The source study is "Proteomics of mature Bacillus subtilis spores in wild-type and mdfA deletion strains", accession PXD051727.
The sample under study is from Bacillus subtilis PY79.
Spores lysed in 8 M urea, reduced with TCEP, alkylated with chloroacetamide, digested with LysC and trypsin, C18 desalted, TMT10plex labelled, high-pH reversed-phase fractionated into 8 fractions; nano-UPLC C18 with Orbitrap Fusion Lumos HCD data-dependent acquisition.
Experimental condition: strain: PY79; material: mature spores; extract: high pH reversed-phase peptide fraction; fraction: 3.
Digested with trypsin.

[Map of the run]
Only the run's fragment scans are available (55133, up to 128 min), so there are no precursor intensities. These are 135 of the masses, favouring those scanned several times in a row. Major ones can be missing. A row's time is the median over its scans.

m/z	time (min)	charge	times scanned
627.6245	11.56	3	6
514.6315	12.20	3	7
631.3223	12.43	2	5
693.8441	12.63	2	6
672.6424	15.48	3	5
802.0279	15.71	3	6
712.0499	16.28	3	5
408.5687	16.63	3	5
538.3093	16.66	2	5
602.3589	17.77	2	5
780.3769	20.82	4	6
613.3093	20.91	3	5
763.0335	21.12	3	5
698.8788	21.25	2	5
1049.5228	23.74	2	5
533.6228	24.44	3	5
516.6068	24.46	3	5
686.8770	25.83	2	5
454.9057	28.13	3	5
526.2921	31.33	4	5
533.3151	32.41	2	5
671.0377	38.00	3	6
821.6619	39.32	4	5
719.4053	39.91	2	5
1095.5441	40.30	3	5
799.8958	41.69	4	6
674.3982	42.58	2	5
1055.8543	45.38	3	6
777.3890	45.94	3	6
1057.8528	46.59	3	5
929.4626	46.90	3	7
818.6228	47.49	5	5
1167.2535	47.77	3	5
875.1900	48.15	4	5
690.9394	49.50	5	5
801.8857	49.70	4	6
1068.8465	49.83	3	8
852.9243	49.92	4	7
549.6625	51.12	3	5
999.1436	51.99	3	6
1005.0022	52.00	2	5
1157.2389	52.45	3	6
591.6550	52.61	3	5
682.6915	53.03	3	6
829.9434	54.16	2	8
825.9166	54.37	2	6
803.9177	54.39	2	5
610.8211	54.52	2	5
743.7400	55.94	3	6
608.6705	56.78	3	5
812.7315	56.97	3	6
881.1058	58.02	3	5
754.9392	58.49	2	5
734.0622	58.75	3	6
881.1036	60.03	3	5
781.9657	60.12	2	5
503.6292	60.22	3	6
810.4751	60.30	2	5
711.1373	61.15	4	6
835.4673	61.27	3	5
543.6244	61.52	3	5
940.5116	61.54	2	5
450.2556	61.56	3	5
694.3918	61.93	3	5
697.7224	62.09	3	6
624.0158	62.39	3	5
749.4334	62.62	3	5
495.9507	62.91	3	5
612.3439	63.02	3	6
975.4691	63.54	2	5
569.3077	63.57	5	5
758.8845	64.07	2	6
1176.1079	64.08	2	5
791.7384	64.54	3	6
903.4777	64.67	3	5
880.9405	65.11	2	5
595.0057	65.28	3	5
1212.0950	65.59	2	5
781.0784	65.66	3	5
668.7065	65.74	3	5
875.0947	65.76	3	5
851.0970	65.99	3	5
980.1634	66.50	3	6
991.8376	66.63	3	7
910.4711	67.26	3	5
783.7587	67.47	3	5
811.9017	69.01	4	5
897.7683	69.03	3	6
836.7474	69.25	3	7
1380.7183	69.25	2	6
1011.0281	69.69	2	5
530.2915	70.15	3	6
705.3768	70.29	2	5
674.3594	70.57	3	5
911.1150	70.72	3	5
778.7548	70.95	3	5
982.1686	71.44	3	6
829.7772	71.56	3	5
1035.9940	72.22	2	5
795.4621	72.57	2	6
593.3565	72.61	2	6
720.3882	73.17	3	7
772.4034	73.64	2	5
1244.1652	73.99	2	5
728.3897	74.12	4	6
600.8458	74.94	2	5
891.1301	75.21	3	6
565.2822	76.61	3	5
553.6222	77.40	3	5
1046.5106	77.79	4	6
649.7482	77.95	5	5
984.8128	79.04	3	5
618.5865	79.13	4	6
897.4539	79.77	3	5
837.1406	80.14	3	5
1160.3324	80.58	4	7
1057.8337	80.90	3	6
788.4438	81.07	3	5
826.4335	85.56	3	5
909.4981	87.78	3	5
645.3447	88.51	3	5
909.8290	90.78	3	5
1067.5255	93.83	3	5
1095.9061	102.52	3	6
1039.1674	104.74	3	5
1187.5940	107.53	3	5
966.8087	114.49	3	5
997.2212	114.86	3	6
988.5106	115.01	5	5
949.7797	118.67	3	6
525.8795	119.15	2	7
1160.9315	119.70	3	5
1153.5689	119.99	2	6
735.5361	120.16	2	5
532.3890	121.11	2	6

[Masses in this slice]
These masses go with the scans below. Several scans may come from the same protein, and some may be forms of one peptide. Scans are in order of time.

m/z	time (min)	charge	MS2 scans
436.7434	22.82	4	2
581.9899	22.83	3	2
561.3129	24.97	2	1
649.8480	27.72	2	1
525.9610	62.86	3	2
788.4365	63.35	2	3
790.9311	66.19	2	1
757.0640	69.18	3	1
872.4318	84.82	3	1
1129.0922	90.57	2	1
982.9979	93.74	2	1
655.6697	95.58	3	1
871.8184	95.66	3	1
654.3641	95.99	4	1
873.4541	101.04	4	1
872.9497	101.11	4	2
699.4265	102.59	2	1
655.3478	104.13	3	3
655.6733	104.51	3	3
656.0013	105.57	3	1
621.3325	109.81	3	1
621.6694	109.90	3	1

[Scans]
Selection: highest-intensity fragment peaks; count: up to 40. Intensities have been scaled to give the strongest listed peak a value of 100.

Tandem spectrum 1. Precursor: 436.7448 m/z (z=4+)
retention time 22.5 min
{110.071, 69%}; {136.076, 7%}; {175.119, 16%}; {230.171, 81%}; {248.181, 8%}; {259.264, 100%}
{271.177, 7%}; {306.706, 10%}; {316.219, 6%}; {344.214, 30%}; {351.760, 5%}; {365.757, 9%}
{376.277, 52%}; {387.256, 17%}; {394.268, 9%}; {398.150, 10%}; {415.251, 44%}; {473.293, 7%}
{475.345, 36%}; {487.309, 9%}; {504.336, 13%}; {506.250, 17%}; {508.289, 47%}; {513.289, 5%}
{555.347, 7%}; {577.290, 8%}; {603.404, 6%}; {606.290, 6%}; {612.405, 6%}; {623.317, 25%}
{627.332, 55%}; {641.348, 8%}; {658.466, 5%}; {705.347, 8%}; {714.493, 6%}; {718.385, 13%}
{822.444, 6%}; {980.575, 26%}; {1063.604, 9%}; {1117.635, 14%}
Ranked matches:
- [+229.1629]-NAPDHK[+229.1629]DGYIR, 0.99
Assignments:
immonium H 110.071
immonium Y 136.076
y1 175.119
tag ion 230.171
y2-NH3 271.177
a1 316.219
b1 344.214
a2 387.256
b2 415.251
K[+229.1629]D internal 473.293
y4 508.289
y5-NH3 606.290
y5 623.317
b4 627.332
y6 980.575
y7 1117.635

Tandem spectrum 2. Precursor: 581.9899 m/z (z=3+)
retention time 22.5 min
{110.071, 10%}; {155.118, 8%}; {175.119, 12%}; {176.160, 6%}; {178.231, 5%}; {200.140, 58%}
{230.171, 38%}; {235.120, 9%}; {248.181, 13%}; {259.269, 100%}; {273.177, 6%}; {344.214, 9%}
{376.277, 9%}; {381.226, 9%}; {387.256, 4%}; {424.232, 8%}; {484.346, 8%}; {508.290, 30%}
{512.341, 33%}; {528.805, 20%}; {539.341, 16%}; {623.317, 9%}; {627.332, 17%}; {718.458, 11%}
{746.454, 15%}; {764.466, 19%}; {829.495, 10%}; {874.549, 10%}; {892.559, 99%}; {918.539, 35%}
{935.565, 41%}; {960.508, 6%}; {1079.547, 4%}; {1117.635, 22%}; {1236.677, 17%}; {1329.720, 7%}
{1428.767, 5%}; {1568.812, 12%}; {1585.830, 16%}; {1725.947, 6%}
Same neutral mass as scan 1, in a different charge state and at about the same time. Recurring here: that scan's b1, b4, y1, y4, y5 and y7.
Ranked matches:
- [+229.1629]-NAPDHK[+229.1629]DGYIR, 0.99
Assignments:
immonium H 110.071
y1 175.119
tag ion 230.171
b1 344.214
a2 387.256
y4 508.290
y5 623.317
b4 627.332
y7 1117.635
b7 1236.677
y9 1329.720

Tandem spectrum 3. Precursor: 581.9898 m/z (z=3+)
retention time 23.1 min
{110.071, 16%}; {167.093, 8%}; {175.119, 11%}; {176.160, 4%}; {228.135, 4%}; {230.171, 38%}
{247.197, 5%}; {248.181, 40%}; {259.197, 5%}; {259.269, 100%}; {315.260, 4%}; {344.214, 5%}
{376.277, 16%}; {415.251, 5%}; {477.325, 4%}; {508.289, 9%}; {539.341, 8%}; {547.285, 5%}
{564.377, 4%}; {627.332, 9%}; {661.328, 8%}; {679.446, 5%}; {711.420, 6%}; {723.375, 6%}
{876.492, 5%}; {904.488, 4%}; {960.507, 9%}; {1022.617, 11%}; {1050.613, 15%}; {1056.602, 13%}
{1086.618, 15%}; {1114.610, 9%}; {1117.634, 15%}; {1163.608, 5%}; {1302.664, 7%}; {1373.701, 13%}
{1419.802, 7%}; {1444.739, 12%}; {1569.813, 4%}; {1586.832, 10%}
The same precursor as scan 2. The peaks in common include that scan's b1, b4, y1, y4 and y7.
Ranked matches:
- [+229.1629]-NAPDHK[+229.1629]DGYIR, 0.99
Assignments:
immonium H 110.071
y1 175.119
tag ion 230.171
b1 344.214
b2 415.251
y4 508.289
b4 627.332
y7 1117.634

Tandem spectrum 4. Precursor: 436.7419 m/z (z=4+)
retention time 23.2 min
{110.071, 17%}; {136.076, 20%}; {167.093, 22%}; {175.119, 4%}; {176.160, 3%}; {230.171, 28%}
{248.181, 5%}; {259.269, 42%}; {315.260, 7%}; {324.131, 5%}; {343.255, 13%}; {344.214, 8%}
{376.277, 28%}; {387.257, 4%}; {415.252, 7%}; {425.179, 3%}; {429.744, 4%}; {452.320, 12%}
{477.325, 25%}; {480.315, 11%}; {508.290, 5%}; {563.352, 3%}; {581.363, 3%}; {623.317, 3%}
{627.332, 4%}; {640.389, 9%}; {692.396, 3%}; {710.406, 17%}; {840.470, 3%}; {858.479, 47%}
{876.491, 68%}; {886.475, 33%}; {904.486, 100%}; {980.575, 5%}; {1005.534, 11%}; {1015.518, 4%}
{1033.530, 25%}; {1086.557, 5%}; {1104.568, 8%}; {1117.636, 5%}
The same neutral mass as scan 3, at another charge and at about the same time. Recurring here: that scan's b1, b2, b4, y1, y4 and y7.
Ranked matches:
- [+229.1629]-NAPDHK[+229.1629]DGYIR, 0.90
Assignments:
immonium H 110.071
immonium Y 136.076
y1 175.119
tag ion 230.171
b1 344.214
a2 387.257
b2 415.252
y4 508.290
y5 623.317
b4 627.332
y6 980.575
y7 1117.636

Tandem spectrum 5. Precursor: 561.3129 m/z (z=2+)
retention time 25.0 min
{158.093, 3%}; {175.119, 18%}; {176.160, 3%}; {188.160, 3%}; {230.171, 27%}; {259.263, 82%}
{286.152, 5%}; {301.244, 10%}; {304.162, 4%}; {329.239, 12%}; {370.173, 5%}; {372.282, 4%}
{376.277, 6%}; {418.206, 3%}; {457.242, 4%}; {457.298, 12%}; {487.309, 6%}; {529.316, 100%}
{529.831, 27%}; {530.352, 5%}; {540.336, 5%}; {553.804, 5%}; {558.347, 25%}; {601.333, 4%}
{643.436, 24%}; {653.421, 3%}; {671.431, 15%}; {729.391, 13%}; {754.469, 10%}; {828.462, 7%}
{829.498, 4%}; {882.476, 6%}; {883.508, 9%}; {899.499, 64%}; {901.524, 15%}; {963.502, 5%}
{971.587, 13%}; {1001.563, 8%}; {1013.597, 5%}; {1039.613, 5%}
Ranked matches:
- [+229.1629]-VQTIM[+15.9949]ER, 0.99
Assignments:
y1-NH3 158.093
y1 175.119
tag ion 230.171
y2-H2O 286.152
a1 301.244
y2 304.162
b1 329.239
b2 457.298
p-CH4SO++ 529.316
a3 530.352
b3-H2O 540.336
b3 558.347
y5-CH4SO 601.333
a4 643.436
b4-H2O 653.421
b4 671.431
y6-CH4SO 729.391
b5-CH4SO 754.469
b6-CH4SO 883.508

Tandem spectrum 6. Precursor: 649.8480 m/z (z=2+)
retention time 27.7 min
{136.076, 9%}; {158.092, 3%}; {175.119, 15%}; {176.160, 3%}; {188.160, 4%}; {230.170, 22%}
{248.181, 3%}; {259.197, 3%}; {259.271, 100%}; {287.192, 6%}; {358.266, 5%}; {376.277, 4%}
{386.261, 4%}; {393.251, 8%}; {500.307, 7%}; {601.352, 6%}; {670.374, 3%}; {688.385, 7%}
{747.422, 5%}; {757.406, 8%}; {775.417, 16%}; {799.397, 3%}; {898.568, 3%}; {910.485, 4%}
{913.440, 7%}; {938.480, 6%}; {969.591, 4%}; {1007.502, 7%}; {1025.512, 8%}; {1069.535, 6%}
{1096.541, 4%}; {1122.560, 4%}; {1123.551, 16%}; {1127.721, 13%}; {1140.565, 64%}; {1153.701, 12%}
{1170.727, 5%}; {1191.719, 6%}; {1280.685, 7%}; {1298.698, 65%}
Ranked matches:
- [+229.1629]-GVNTSSYSVR, 0.99
Assignments:
immonium Y 136.076
y1-NH3 158.092
y1 175.119
tag ion 230.170
a1 259.197
b1 287.192
a2 358.266
b2 386.261
b3 500.307
b4 601.352
b5-H2O 670.374
b5 688.385
a6 747.422
b6-H2O 757.406
b6 775.417
y7 799.397
a7 910.485
y8 913.440
b7 938.480
b8-H2O 1007.502
b8 1025.512
p 1298.698

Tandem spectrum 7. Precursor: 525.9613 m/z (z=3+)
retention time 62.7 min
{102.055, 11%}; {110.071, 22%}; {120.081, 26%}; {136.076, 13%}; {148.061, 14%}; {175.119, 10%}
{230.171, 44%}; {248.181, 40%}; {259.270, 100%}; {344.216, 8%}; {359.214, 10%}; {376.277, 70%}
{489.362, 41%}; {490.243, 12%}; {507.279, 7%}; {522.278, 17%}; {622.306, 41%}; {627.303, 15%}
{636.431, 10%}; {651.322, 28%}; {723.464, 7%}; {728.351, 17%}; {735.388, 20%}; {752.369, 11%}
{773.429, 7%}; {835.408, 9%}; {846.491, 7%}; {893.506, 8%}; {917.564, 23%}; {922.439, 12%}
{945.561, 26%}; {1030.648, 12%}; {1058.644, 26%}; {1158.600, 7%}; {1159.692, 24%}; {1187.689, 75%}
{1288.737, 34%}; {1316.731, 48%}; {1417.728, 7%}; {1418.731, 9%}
Ranked matches:
- [+229.1629]-EYETTSFLK[+229.1629], 0.99
Assignments:
immonium E 102.055
immonium F 120.081
immonium Y 136.076
tag ion 230.171
b1 359.214
y1 376.277
y2 489.362
b2 522.278
y3 636.431
b3 651.322
y4 723.464
b4 752.369
b5-H2O 835.408
b6-H2O 922.439

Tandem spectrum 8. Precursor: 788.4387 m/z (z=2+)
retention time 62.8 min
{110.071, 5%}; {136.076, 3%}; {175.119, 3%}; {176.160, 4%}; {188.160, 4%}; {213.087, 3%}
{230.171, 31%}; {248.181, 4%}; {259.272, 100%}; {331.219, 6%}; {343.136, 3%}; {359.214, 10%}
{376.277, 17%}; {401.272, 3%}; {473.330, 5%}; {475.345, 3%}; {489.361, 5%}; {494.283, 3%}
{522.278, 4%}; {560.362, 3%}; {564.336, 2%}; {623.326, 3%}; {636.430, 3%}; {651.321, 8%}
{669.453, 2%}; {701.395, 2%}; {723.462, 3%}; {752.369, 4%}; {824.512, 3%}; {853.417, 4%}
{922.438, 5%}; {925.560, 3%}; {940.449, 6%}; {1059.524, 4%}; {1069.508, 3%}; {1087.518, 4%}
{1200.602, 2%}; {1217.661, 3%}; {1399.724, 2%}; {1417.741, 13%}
Same neutral mass as scan 7, at another charge and at about the same time. Recurring here: scan 7's b1, b2, b3, b4, y1, y2, y3 and y4.
Ranked matches:
- [+229.1629]-EYETTSFLK[+229.1629], 0.99
Assignments:
immonium Y 136.076
tag ion 230.171
a1 331.219
b1 359.214
y1 376.277
y2 489.361
a2 494.283
b2 522.278
a3 623.326
y3 636.430
b3 651.321
y4 723.462
b4 752.369
y5 824.512
b5 853.417
b6-H2O 922.438
y6 925.560
b6 940.449
a7 1059.524
b7-H2O 1069.508
b7 1087.518
b8 1200.602
y8 1217.661

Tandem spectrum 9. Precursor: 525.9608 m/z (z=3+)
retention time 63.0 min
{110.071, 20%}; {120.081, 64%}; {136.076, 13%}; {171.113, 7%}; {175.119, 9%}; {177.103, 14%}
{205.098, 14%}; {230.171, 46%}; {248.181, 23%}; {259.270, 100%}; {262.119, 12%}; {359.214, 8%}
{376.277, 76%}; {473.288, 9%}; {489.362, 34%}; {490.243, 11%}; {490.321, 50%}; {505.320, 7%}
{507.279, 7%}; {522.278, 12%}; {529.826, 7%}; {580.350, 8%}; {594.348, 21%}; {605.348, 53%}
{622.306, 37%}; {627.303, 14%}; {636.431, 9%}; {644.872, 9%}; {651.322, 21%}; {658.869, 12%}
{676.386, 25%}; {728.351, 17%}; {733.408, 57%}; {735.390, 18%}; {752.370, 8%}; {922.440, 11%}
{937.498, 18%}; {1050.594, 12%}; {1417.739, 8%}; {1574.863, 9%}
Same precursor as scan 7 and at about the same time. Recurring here: scan 7's b1, b2, b3, b4, y1, y2 and y3.
Ranked matches:
- [+229.1629]-EYETTSFLK[+229.1629], 0.99
Assignments:
immonium F 120.081
immonium Y 136.076
tag ion 230.171
b1 359.214
y1 376.277
y2 489.362
b2 522.278
y3 636.431
b3 651.322
b4 752.370
b6-H2O 922.440

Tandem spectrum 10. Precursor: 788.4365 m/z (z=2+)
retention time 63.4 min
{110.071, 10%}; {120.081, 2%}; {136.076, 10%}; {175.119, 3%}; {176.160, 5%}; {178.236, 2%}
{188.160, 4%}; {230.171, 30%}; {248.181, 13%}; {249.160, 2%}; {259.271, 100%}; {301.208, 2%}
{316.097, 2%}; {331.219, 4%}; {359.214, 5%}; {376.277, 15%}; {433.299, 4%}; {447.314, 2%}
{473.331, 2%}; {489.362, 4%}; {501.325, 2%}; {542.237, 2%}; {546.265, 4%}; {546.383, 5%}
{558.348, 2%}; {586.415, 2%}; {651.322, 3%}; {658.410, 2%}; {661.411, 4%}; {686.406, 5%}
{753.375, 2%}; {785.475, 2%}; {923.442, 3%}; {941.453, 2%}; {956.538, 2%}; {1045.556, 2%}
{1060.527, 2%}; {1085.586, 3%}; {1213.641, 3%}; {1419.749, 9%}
The same neutral mass as scan 9, at another charge and at about the same time. The peaks in common include that scan's b1, b3, y1 and y2.
Ranked matches:
- [+229.1629]-EYETTSFLK[+229.1629], 0.98
Assignments:
immonium F 120.081
immonium Y 136.076
tag ion 230.171
a1 331.219
b1 359.214
y1 376.277
y2 489.362
b3 651.322

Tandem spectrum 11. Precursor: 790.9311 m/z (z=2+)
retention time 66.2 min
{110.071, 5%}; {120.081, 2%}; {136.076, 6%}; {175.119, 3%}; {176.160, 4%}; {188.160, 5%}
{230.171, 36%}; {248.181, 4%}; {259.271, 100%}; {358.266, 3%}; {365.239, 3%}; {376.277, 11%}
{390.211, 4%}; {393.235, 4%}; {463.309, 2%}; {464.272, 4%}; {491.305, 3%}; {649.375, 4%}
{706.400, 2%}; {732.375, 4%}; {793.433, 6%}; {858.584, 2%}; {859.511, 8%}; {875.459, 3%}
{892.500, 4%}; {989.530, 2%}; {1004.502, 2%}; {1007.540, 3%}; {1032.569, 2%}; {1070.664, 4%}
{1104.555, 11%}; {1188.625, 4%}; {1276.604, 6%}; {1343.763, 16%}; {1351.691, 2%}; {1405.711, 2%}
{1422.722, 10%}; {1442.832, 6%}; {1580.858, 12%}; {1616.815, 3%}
Ranked matches:
- [+229.1629]-YALESVVAEGTGR, 0.90
Assignments:
immonium Y 136.076
y1 175.119
tag ion 230.171
a1 365.239
y4 390.211
b1 393.235
b2 464.272
b4 706.400
b5 793.433
y9 875.459
b6 892.500
y10 1004.502
y12 1188.625
p 1580.858

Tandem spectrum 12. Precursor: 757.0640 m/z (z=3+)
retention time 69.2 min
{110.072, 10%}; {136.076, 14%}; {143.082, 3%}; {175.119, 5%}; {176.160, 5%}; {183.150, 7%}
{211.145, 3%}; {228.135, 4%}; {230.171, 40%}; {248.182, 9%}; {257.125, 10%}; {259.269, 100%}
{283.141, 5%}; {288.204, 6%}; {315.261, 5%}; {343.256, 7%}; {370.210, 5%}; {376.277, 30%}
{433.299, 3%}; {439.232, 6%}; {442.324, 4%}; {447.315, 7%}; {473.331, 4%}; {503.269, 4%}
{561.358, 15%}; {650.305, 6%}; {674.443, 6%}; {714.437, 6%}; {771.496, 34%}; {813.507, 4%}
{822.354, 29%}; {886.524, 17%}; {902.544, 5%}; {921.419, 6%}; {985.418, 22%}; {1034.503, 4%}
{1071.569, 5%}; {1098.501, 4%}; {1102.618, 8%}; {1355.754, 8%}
Ranked matches:
- [+229.1629]-DTGM[+15.9949]GDYIETGIPLNAK[+229.1629], 0.99
Assignments:
immonium Y 136.076
tag ion 230.171
y1 376.277
y2 447.315
b3 503.269
y3 561.358
b4 650.305
y4 674.443
y5 771.496
b6 822.354
b7-CH4SO 921.419
b7 985.418
b8-CH4SO 1034.503
b8 1098.501

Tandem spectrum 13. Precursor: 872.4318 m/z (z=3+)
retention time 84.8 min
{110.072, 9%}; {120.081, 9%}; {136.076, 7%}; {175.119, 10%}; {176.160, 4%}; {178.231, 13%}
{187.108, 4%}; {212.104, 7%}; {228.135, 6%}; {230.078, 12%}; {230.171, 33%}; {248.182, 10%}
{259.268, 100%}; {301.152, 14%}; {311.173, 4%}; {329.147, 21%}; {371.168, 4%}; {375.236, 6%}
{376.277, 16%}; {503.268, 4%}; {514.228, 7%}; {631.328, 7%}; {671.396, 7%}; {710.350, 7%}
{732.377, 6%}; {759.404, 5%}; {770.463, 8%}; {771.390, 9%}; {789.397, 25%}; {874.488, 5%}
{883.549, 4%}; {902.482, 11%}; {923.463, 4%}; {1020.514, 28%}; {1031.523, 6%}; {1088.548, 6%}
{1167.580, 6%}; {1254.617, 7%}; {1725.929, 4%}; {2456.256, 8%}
Ranked matches:
- [+229.1629]-SGEQTGIEGC[+57.0215]LSFPNVYGDVTR, 0.90
Assignments:
immonium F 120.081
immonium Y 136.076
y1 175.119
tag ion 230.171
PNV internal 311.173
y3 375.236
b3 503.268
b4 631.328
y6 710.350
b5 732.377
b6-H2O 771.390
b6 789.397
a7 874.488
b7 902.482
y8 923.463
y9 1020.514
b8 1031.523
b9 1088.548
y10 1167.580
y11 1254.617

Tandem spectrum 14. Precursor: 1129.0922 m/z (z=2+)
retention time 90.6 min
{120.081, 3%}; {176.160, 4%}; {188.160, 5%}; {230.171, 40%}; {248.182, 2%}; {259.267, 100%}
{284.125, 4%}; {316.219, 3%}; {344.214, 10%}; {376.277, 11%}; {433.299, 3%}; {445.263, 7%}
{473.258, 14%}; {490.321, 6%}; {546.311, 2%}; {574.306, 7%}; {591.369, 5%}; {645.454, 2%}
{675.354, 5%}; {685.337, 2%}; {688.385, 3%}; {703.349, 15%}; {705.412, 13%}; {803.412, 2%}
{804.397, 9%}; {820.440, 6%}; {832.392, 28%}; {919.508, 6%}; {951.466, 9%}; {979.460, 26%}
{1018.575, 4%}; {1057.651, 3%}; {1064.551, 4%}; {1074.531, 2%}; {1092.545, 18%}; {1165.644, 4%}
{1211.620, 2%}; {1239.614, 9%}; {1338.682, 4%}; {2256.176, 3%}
Ranked matches:
- [+229.1629]-NETEEFLFVVDNTNK[+229.1629], 0.99
Assignments:
immonium F 120.081
tag ion 230.171
a1 316.219
b1 344.214
y1 376.277
a2 445.263
b2 473.258
y2 490.321
a3 546.311
b3 574.306
y3 591.369
a4 675.354
b4-H2O 685.337
y4-NH3 688.385
b4 703.349
y4 705.412
y5-NH3 803.412
a5 804.397
y5 820.440
b5 832.392
y6 919.508
a6 951.466
b6 979.460
y7 1018.575
a7 1064.551
b7-H2O 1074.531
b7 1092.545
y8 1165.644
a8 1211.620
b8 1239.614
b9 1338.682

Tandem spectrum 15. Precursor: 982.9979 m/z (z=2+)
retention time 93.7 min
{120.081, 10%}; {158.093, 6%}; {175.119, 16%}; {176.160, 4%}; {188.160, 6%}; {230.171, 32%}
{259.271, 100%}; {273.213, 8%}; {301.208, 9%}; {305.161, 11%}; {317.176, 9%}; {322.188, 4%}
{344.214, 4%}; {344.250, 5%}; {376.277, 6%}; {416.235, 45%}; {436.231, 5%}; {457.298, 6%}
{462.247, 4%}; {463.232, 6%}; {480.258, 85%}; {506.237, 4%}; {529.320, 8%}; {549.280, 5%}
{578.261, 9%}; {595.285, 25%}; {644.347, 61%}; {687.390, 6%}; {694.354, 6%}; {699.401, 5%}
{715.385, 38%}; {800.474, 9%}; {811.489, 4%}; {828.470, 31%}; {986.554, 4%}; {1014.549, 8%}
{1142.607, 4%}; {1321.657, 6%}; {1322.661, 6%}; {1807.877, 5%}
Ranked matches:
- [+229.1629]-ADIDALWQEVN[+0.9840]GTFR, 0.99
Assignments:
immonium F 120.081
y1-NH3 158.093
y1 175.119
tag ion 230.171
a1 273.213
b1 301.208
y2-NH3 305.161
y2 322.188
b2 416.235
y4-H2O 462.247
y4-NH3 463.232
y4 480.258
b3 529.320
y5-NH3 578.261
y5 595.285
b4 644.347
a5 687.390
y6 694.354
b5 715.385
a6 800.474
b6 828.470
a7 986.554
b7 1014.549
b8 1142.607
y11 1321.657
y11 M+1 1322.661

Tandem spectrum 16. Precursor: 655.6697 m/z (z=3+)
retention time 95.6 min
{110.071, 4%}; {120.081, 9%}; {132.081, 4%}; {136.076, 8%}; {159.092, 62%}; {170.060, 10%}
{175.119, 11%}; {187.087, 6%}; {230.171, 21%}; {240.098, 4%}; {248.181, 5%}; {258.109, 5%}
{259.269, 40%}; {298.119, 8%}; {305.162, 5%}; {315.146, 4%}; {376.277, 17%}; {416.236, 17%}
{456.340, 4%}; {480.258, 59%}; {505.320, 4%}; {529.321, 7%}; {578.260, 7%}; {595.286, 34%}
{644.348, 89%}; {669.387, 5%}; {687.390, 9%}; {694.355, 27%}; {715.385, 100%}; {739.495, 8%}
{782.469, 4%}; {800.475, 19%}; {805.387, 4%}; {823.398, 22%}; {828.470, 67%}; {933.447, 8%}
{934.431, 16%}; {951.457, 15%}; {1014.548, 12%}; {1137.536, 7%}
The same neutral mass as scan 15, at another charge, but 2 min later. The peaks in common include that scan's b4, b5, b6, b7, y1, y4, y5 and y6.
Ranked matches:
- [+229.1629]-ADIDALWQEVN[+0.9840]GTFR, 0.99
Assignments:
immonium F 120.081
immonium W 159.092
y1 175.119
tag ion 230.171
QE-H2O internal 240.098
QE internal 258.109
y2-NH3 305.162
WQ internal 315.146
b2 416.236
y4 480.258
b3 529.321
y5-NH3 578.260
y5 595.286
b4 644.348
a5 687.390
y6 694.355
b5 715.385
a6 800.475
y7-H2O 805.387
y7 823.398
b6 828.470
y8-H2O 933.447
y8-NH3 934.431
y8 951.457
b7 1014.548
y9 1137.536

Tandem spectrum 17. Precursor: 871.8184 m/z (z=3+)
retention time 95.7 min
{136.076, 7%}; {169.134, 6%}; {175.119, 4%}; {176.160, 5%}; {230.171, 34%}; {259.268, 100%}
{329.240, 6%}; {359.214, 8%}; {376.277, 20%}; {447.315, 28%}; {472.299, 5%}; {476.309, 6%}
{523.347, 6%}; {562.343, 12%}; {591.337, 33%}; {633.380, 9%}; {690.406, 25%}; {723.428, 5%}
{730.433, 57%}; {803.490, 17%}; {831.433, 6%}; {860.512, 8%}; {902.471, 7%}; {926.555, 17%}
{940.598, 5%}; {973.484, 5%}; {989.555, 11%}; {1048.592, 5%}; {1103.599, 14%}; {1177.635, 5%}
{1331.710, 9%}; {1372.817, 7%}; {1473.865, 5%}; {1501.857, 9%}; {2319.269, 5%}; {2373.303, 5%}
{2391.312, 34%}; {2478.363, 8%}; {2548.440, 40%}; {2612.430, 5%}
Ranked matches:
- [+229.1629]-ELTEEALK[+229.1629]EM[+15.9949]LEAEFK[+229.1629], 0.90
Assignments:
tag ion 230.171
b1 359.214
y1 376.277
b2 472.299
y2 523.347
y4 723.428
b5 831.433
b6 902.471
y7-CH4SO 1048.592
y8-CH4SO 1177.635
b8 1372.817
a9 1473.865
b9 1501.857

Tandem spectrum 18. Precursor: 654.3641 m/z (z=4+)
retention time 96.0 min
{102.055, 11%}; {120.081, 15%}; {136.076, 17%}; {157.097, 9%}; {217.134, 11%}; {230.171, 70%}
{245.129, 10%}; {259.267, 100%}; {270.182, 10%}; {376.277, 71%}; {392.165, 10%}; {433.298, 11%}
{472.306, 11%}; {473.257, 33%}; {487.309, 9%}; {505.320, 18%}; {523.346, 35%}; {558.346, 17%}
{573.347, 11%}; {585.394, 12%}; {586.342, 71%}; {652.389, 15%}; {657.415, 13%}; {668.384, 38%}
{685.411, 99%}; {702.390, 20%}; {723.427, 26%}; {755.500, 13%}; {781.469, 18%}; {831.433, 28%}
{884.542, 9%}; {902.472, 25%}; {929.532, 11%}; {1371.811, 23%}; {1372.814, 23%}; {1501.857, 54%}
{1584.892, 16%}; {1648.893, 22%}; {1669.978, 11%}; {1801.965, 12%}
Ranked matches:
- [+229.1629]-ELTEEALK[+229.1629]EM[+15.9949]LEAEFK[+229.1629] selected as M+1, 0.99
Assignments:
immonium E 102.055
immonium F 120.081
tag ion 230.171
y1 376.277
y2 523.346
b3 573.347
y3 652.389
b4 702.390
y4 723.427
b5 831.433
b6 902.472
b8 1372.814
b9 1501.857
b10-CH4SO 1584.892
b10 1648.893

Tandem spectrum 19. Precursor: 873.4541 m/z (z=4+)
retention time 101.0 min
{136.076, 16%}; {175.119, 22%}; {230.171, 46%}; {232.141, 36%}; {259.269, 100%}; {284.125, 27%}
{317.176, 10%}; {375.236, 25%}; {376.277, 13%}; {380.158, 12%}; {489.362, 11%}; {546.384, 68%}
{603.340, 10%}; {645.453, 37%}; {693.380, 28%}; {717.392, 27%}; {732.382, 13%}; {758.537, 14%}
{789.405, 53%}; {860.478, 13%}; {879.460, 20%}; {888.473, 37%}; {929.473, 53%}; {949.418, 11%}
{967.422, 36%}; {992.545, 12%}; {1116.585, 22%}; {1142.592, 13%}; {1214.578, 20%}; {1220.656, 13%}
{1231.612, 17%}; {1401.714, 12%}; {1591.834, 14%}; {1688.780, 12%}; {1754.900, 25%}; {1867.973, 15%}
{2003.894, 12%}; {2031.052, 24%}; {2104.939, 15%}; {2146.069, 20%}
Ranked matches:
- [+229.1629]-MIEEGVLDDIDYLYGVHVRPIQETQN[+0.9840]GR selected as M+1, 0.90
Assignments:
immonium Y 136.076
y1 175.119
tag ion 230.171
y2 232.141
b3 603.340
b4 732.382
b5 789.405
a6 860.478
b6 888.473
b8 1116.585
b9 1231.612
y14 1591.834
y15 1754.900
y16 1867.973
y17 2031.052
y18 2146.069

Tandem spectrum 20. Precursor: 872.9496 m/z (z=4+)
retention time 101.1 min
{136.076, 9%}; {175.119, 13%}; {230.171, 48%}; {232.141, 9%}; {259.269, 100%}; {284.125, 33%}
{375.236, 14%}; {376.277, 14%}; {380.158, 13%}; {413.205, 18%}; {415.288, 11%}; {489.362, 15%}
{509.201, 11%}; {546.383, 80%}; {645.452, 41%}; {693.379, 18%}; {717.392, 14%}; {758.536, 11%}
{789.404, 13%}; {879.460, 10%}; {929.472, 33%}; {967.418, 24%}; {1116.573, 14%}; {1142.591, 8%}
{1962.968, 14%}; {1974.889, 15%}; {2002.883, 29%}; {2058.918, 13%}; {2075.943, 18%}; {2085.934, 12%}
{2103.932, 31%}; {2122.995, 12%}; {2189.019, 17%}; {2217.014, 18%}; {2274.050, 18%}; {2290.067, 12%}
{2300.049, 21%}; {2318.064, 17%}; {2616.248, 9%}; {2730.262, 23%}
Ranked matches:
- [+229.1629]-MIEEGVLDDIDYLYGVHVRPIQETQNGR, 0.40
- [+229.1629]-MIEEGVLDDINYLYGVHVRPIQETQN[+0.9840]GR, 0.10
Assignments for the leading candidate:
immonium Y 136.076
y1 175.119
tag ion 230.171
y2 232.141
b5 789.404
b8 1116.573

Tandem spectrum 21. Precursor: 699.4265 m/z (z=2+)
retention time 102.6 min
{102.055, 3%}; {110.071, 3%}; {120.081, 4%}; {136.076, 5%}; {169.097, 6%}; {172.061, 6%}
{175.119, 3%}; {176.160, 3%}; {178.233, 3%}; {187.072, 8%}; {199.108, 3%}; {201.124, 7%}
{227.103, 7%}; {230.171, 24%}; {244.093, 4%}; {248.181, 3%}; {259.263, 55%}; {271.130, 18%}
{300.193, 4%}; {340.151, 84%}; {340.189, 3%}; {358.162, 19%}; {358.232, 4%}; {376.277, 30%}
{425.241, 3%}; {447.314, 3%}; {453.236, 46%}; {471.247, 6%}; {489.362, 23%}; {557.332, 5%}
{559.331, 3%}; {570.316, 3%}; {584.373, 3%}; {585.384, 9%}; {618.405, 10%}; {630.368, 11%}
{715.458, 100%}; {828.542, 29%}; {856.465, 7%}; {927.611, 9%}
Ranked matches: unassigned

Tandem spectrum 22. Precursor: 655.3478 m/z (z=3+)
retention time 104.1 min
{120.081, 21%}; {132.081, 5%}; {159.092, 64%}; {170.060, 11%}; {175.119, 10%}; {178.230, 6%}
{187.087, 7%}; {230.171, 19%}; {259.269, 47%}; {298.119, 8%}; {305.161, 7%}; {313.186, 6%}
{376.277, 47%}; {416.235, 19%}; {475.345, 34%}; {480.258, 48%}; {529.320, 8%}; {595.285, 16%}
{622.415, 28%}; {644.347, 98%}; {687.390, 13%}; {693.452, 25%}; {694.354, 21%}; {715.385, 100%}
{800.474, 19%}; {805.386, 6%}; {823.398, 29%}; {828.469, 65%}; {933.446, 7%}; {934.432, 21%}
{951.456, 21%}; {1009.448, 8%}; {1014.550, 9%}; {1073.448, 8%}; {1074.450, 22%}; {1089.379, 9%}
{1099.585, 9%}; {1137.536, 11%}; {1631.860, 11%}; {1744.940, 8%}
Relative to scan 15, the neutral mass is about 0.96 Da lighter. Recurring here: that scan's b2, b3, b4, b5, b6, b7, y1 and y4.
Ranked matches:
- [+229.1629]-ADIDALWQEVNGTFR, 0.90
Assignments:
immonium F 120.081
immonium W 159.092
y1 175.119
tag ion 230.171
y2-NH3 305.161
b2 416.235
y4 480.258
b3 529.320
b4 644.347
a5 687.390
b5 715.385
a6 800.474
y7-NH3 805.386
y14-H2O++ 823.398
b6 828.469
y8-NH3 933.446
b7 1014.550

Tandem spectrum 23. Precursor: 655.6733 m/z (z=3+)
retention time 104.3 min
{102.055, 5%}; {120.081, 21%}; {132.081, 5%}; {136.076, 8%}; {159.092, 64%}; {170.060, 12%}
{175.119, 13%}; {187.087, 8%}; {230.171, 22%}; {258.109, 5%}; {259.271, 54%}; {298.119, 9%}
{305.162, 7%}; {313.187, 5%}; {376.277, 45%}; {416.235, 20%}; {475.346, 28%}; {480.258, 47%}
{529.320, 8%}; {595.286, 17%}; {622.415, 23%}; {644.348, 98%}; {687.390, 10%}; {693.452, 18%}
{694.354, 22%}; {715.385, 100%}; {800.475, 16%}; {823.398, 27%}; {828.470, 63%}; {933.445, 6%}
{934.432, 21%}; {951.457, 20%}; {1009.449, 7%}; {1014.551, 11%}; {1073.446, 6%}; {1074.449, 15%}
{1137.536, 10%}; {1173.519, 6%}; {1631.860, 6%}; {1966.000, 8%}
The same precursor as scan 16, but 9 min later. Shared peaks include scan 16's b7, y1, y4, y5, y6, y7, y8 and y9.
Ranked matches:
- [+229.1629]-ADIDALWQEVN[+0.9840]GTFR, 0.99
Assignments:
immonium E 102.055
immonium F 120.081
immonium W 159.092
y1 175.119
tag ion 230.171
QE internal 258.109
y2-NH3 305.162
b2 416.235
y4 480.258
b3 529.320
y5 595.286
b4 644.348
a5 687.390
y6 694.354
b5 715.385
a6 800.475
y7 823.398
b6 828.470
y8-H2O 933.445
y8-NH3 934.432
y8 951.457
b7 1014.551
y9 1137.536

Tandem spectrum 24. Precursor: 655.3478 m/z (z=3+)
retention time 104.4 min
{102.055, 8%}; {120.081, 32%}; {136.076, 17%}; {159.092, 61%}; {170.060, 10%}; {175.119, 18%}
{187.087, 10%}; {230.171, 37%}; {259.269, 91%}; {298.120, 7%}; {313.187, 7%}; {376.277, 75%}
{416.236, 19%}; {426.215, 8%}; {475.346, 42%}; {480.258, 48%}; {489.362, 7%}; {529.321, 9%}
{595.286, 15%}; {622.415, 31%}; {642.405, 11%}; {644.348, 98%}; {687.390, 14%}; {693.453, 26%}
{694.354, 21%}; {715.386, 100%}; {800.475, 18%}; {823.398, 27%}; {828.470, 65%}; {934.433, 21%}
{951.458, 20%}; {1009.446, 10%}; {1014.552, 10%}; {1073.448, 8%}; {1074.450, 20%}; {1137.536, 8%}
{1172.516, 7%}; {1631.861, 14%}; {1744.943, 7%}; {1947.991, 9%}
The same precursor as scan 22 and at about the same time. The peaks in common include scan 22's b2, b3, b4, b5, b6, b7, y1 and y4.
Ranked matches:
- [+229.1629]-ADIDALWQEVNGTFR, 0.90
Assignments:
immonium E 102.055
immonium F 120.081
immonium W 159.092
y1 175.119
tag ion 230.171
b2 416.236
y4 480.258
b3 529.321
b4 644.348
a5 687.390
b5 715.386
a6 800.475
y14-H2O++ 823.398
b6 828.470
b7 1014.552

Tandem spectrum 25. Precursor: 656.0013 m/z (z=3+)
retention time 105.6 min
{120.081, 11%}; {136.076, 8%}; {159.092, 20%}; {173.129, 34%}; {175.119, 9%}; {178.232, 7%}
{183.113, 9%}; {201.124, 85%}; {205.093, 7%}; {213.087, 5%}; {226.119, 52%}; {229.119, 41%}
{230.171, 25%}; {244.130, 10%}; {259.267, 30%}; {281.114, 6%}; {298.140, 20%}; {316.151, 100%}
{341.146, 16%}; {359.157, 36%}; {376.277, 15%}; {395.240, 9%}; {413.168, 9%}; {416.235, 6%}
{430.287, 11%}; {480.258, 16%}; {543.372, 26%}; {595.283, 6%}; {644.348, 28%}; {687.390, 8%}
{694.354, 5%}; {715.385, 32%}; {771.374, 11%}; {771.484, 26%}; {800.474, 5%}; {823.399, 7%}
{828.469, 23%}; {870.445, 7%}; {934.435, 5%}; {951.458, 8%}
Ranked matches:
- [+229.1629]-ADIDALWQEVN[+0.9840]GTFR selected as M+1, 0.90
Assignments:
immonium F 120.081
immonium W 159.092
y1 175.119
tag ion 230.171
b2 416.235
y4 480.258
y5 595.283
b4 644.348
a5 687.390
y6 694.354
b5 715.385
a6 800.474
y7 823.399
b6 828.469
y8-NH3 934.435
y8 951.458

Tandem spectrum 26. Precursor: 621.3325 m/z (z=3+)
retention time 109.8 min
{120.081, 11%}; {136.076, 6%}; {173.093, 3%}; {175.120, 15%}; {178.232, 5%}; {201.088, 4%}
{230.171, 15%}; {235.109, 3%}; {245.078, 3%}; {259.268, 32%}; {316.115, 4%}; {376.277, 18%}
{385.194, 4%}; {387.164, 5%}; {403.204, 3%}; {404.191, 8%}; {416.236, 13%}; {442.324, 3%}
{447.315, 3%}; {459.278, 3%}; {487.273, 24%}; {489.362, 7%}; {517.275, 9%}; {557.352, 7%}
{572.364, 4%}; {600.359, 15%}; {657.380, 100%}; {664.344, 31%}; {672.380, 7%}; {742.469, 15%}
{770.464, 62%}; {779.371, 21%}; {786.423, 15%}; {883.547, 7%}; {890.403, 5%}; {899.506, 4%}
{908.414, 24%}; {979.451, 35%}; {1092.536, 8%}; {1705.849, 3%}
Ranked matches:
- [+229.1629]-ADAIGLLAEDFLNDR, 0.99
Assignments:
immonium F 120.081
AE-CO internal 173.093
y1 175.120
AE internal 201.088
tag ion 230.171
ED internal 245.078
AED internal 316.115
y3-NH3 387.164
y3 404.191
b2 416.236
a3 459.278
b3 487.273
y4 517.275
a4 572.364
b4 600.359
b5 657.380
y5 664.344
a6 742.469
b6 770.464
y6 779.371
b7 883.547
y7-H2O 890.403
y7 908.414
y8 979.451
y9 1092.536

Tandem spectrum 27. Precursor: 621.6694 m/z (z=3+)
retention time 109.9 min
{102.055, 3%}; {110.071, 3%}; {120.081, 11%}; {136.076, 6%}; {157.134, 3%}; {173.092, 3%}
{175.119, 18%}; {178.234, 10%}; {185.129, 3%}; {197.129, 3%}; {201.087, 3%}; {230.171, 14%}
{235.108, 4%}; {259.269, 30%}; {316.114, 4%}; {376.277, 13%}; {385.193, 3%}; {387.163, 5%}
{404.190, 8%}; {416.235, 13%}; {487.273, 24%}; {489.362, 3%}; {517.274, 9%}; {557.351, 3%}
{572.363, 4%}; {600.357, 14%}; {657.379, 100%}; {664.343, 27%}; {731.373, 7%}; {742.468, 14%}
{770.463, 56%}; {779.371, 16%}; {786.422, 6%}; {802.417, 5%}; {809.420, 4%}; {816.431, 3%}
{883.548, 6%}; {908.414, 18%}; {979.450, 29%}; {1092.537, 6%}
Ranked matches:
- [+229.1629]-ADAIGLLAEDFLNDR selected as M+1, 0.99
Assignments:
immonium E 102.055
immonium F 120.081
AI-CO internal 157.134
AE-CO internal 173.092
y1 175.119
AI internal 185.129
AE internal 201.087
tag ion 230.171
AED internal 316.114
y3-NH3 387.163
y3 404.190
b2 416.235
b3 487.273
y4 517.274
a4 572.363
b4 600.357
b5 657.379
y5 664.343
a6 742.468
b6 770.463
y6 779.371
b7 883.548
y7 908.414
y8 979.450
y9 1092.537

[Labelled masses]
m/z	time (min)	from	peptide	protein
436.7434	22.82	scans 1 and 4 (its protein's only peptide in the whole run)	[+229.1629]-NAPDHK[+229.1629]DGYIR	gatC (rests on one peptide)
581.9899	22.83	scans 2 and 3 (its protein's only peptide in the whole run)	[+229.1629]-NAPDHK[+229.1629]DGYIR	gatC (rests on one peptide)
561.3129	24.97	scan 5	[+229.1629]-VQTIM[+15.9949]ER	spoVD
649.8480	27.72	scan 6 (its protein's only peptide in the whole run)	[+229.1629]-GVNTSSYSVR	fni (rests on one peptide)
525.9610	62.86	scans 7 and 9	[+229.1629]-EYETTSFLK[+229.1629]	amhX
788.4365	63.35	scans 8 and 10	[+229.1629]-EYETTSFLK[+229.1629]	amhX
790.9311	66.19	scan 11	[+229.1629]-YALESVVAEGTGR	spoVD
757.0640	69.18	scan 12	[+229.1629]-DTGM[+15.9949]GDYIETGIPLNAK[+229.1629]	cdaA
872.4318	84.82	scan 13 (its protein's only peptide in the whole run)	[+229.1629]-SGEQTGIEGC[+57.0215]LSFPNVYGDVTR	defA (rests on one peptide)
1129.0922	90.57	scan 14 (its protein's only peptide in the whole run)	[+229.1629]-NETEEFLFVVDNTNK[+229.1629]	yozC (rests on one peptide)
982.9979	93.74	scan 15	[+229.1629]-ADIDALWQEVN[+0.9840]GTFR	amhX
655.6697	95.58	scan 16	[+229.1629]-ADIDALWQEVN[+0.9840]GTFR	amhX
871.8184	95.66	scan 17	[+229.1629]-ELTEEALK[+229.1629]EM[+15.9949]LEAEFK[+229.1629]	cdaA
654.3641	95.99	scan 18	[+229.1629]-ELTEEALK[+229.1629]EM[+15.9949]LEAEFK[+229.1629] selected as M+1	cdaA
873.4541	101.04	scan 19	[+229.1629]-MIEEGVLDDIDYLYGVHVRPIQETQN[+0.9840]GR selected as M+1	amhX
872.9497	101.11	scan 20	[+229.1629]-MIEEGVLDDIDYLYGVHVRPIQETQNGR (only a guess)	amhX, if the peptide is right
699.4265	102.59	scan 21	not assigned	-
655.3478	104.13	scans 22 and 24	[+229.1629]-ADIDALWQEVNGTFR	amhX
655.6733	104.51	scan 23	[+229.1629]-ADIDALWQEVN[+0.9840]GTFR	amhX
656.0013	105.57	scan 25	[+229.1629]-ADIDALWQEVN[+0.9840]GTFR selected as M+1	amhX
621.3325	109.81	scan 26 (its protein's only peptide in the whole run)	[+229.1629]-ADAIGLLAEDFLNDR	ylaK (rests on one peptide)
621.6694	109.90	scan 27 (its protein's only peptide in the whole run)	[+229.1629]-ADAIGLLAEDFLNDR selected as M+1	ylaK (rests on one peptide)

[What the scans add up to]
- Scans 5 and 11: 2 peptides of Stage V sporulation protein D (spoVD, Q03524). These scans cover residues 226-232 and 472-484 of its 646 residues.
- Scans 7, 8, 9, 10, 15, 16, 19, 22, 23, 24 and 25: 3 peptides of Amidohydrolase AmhX (amhX, P54983). These scans cover residues 29-37, 71-85 and 134-161 of its 383 residues. Scan 20 may belong here too.
- Scans 12, 17 and 18: 2 peptides of Cyclic di-AMP synthase CdaA (cdaA, Q45589). These scans cover residues 137-153 and 239-254 of its 273 residues.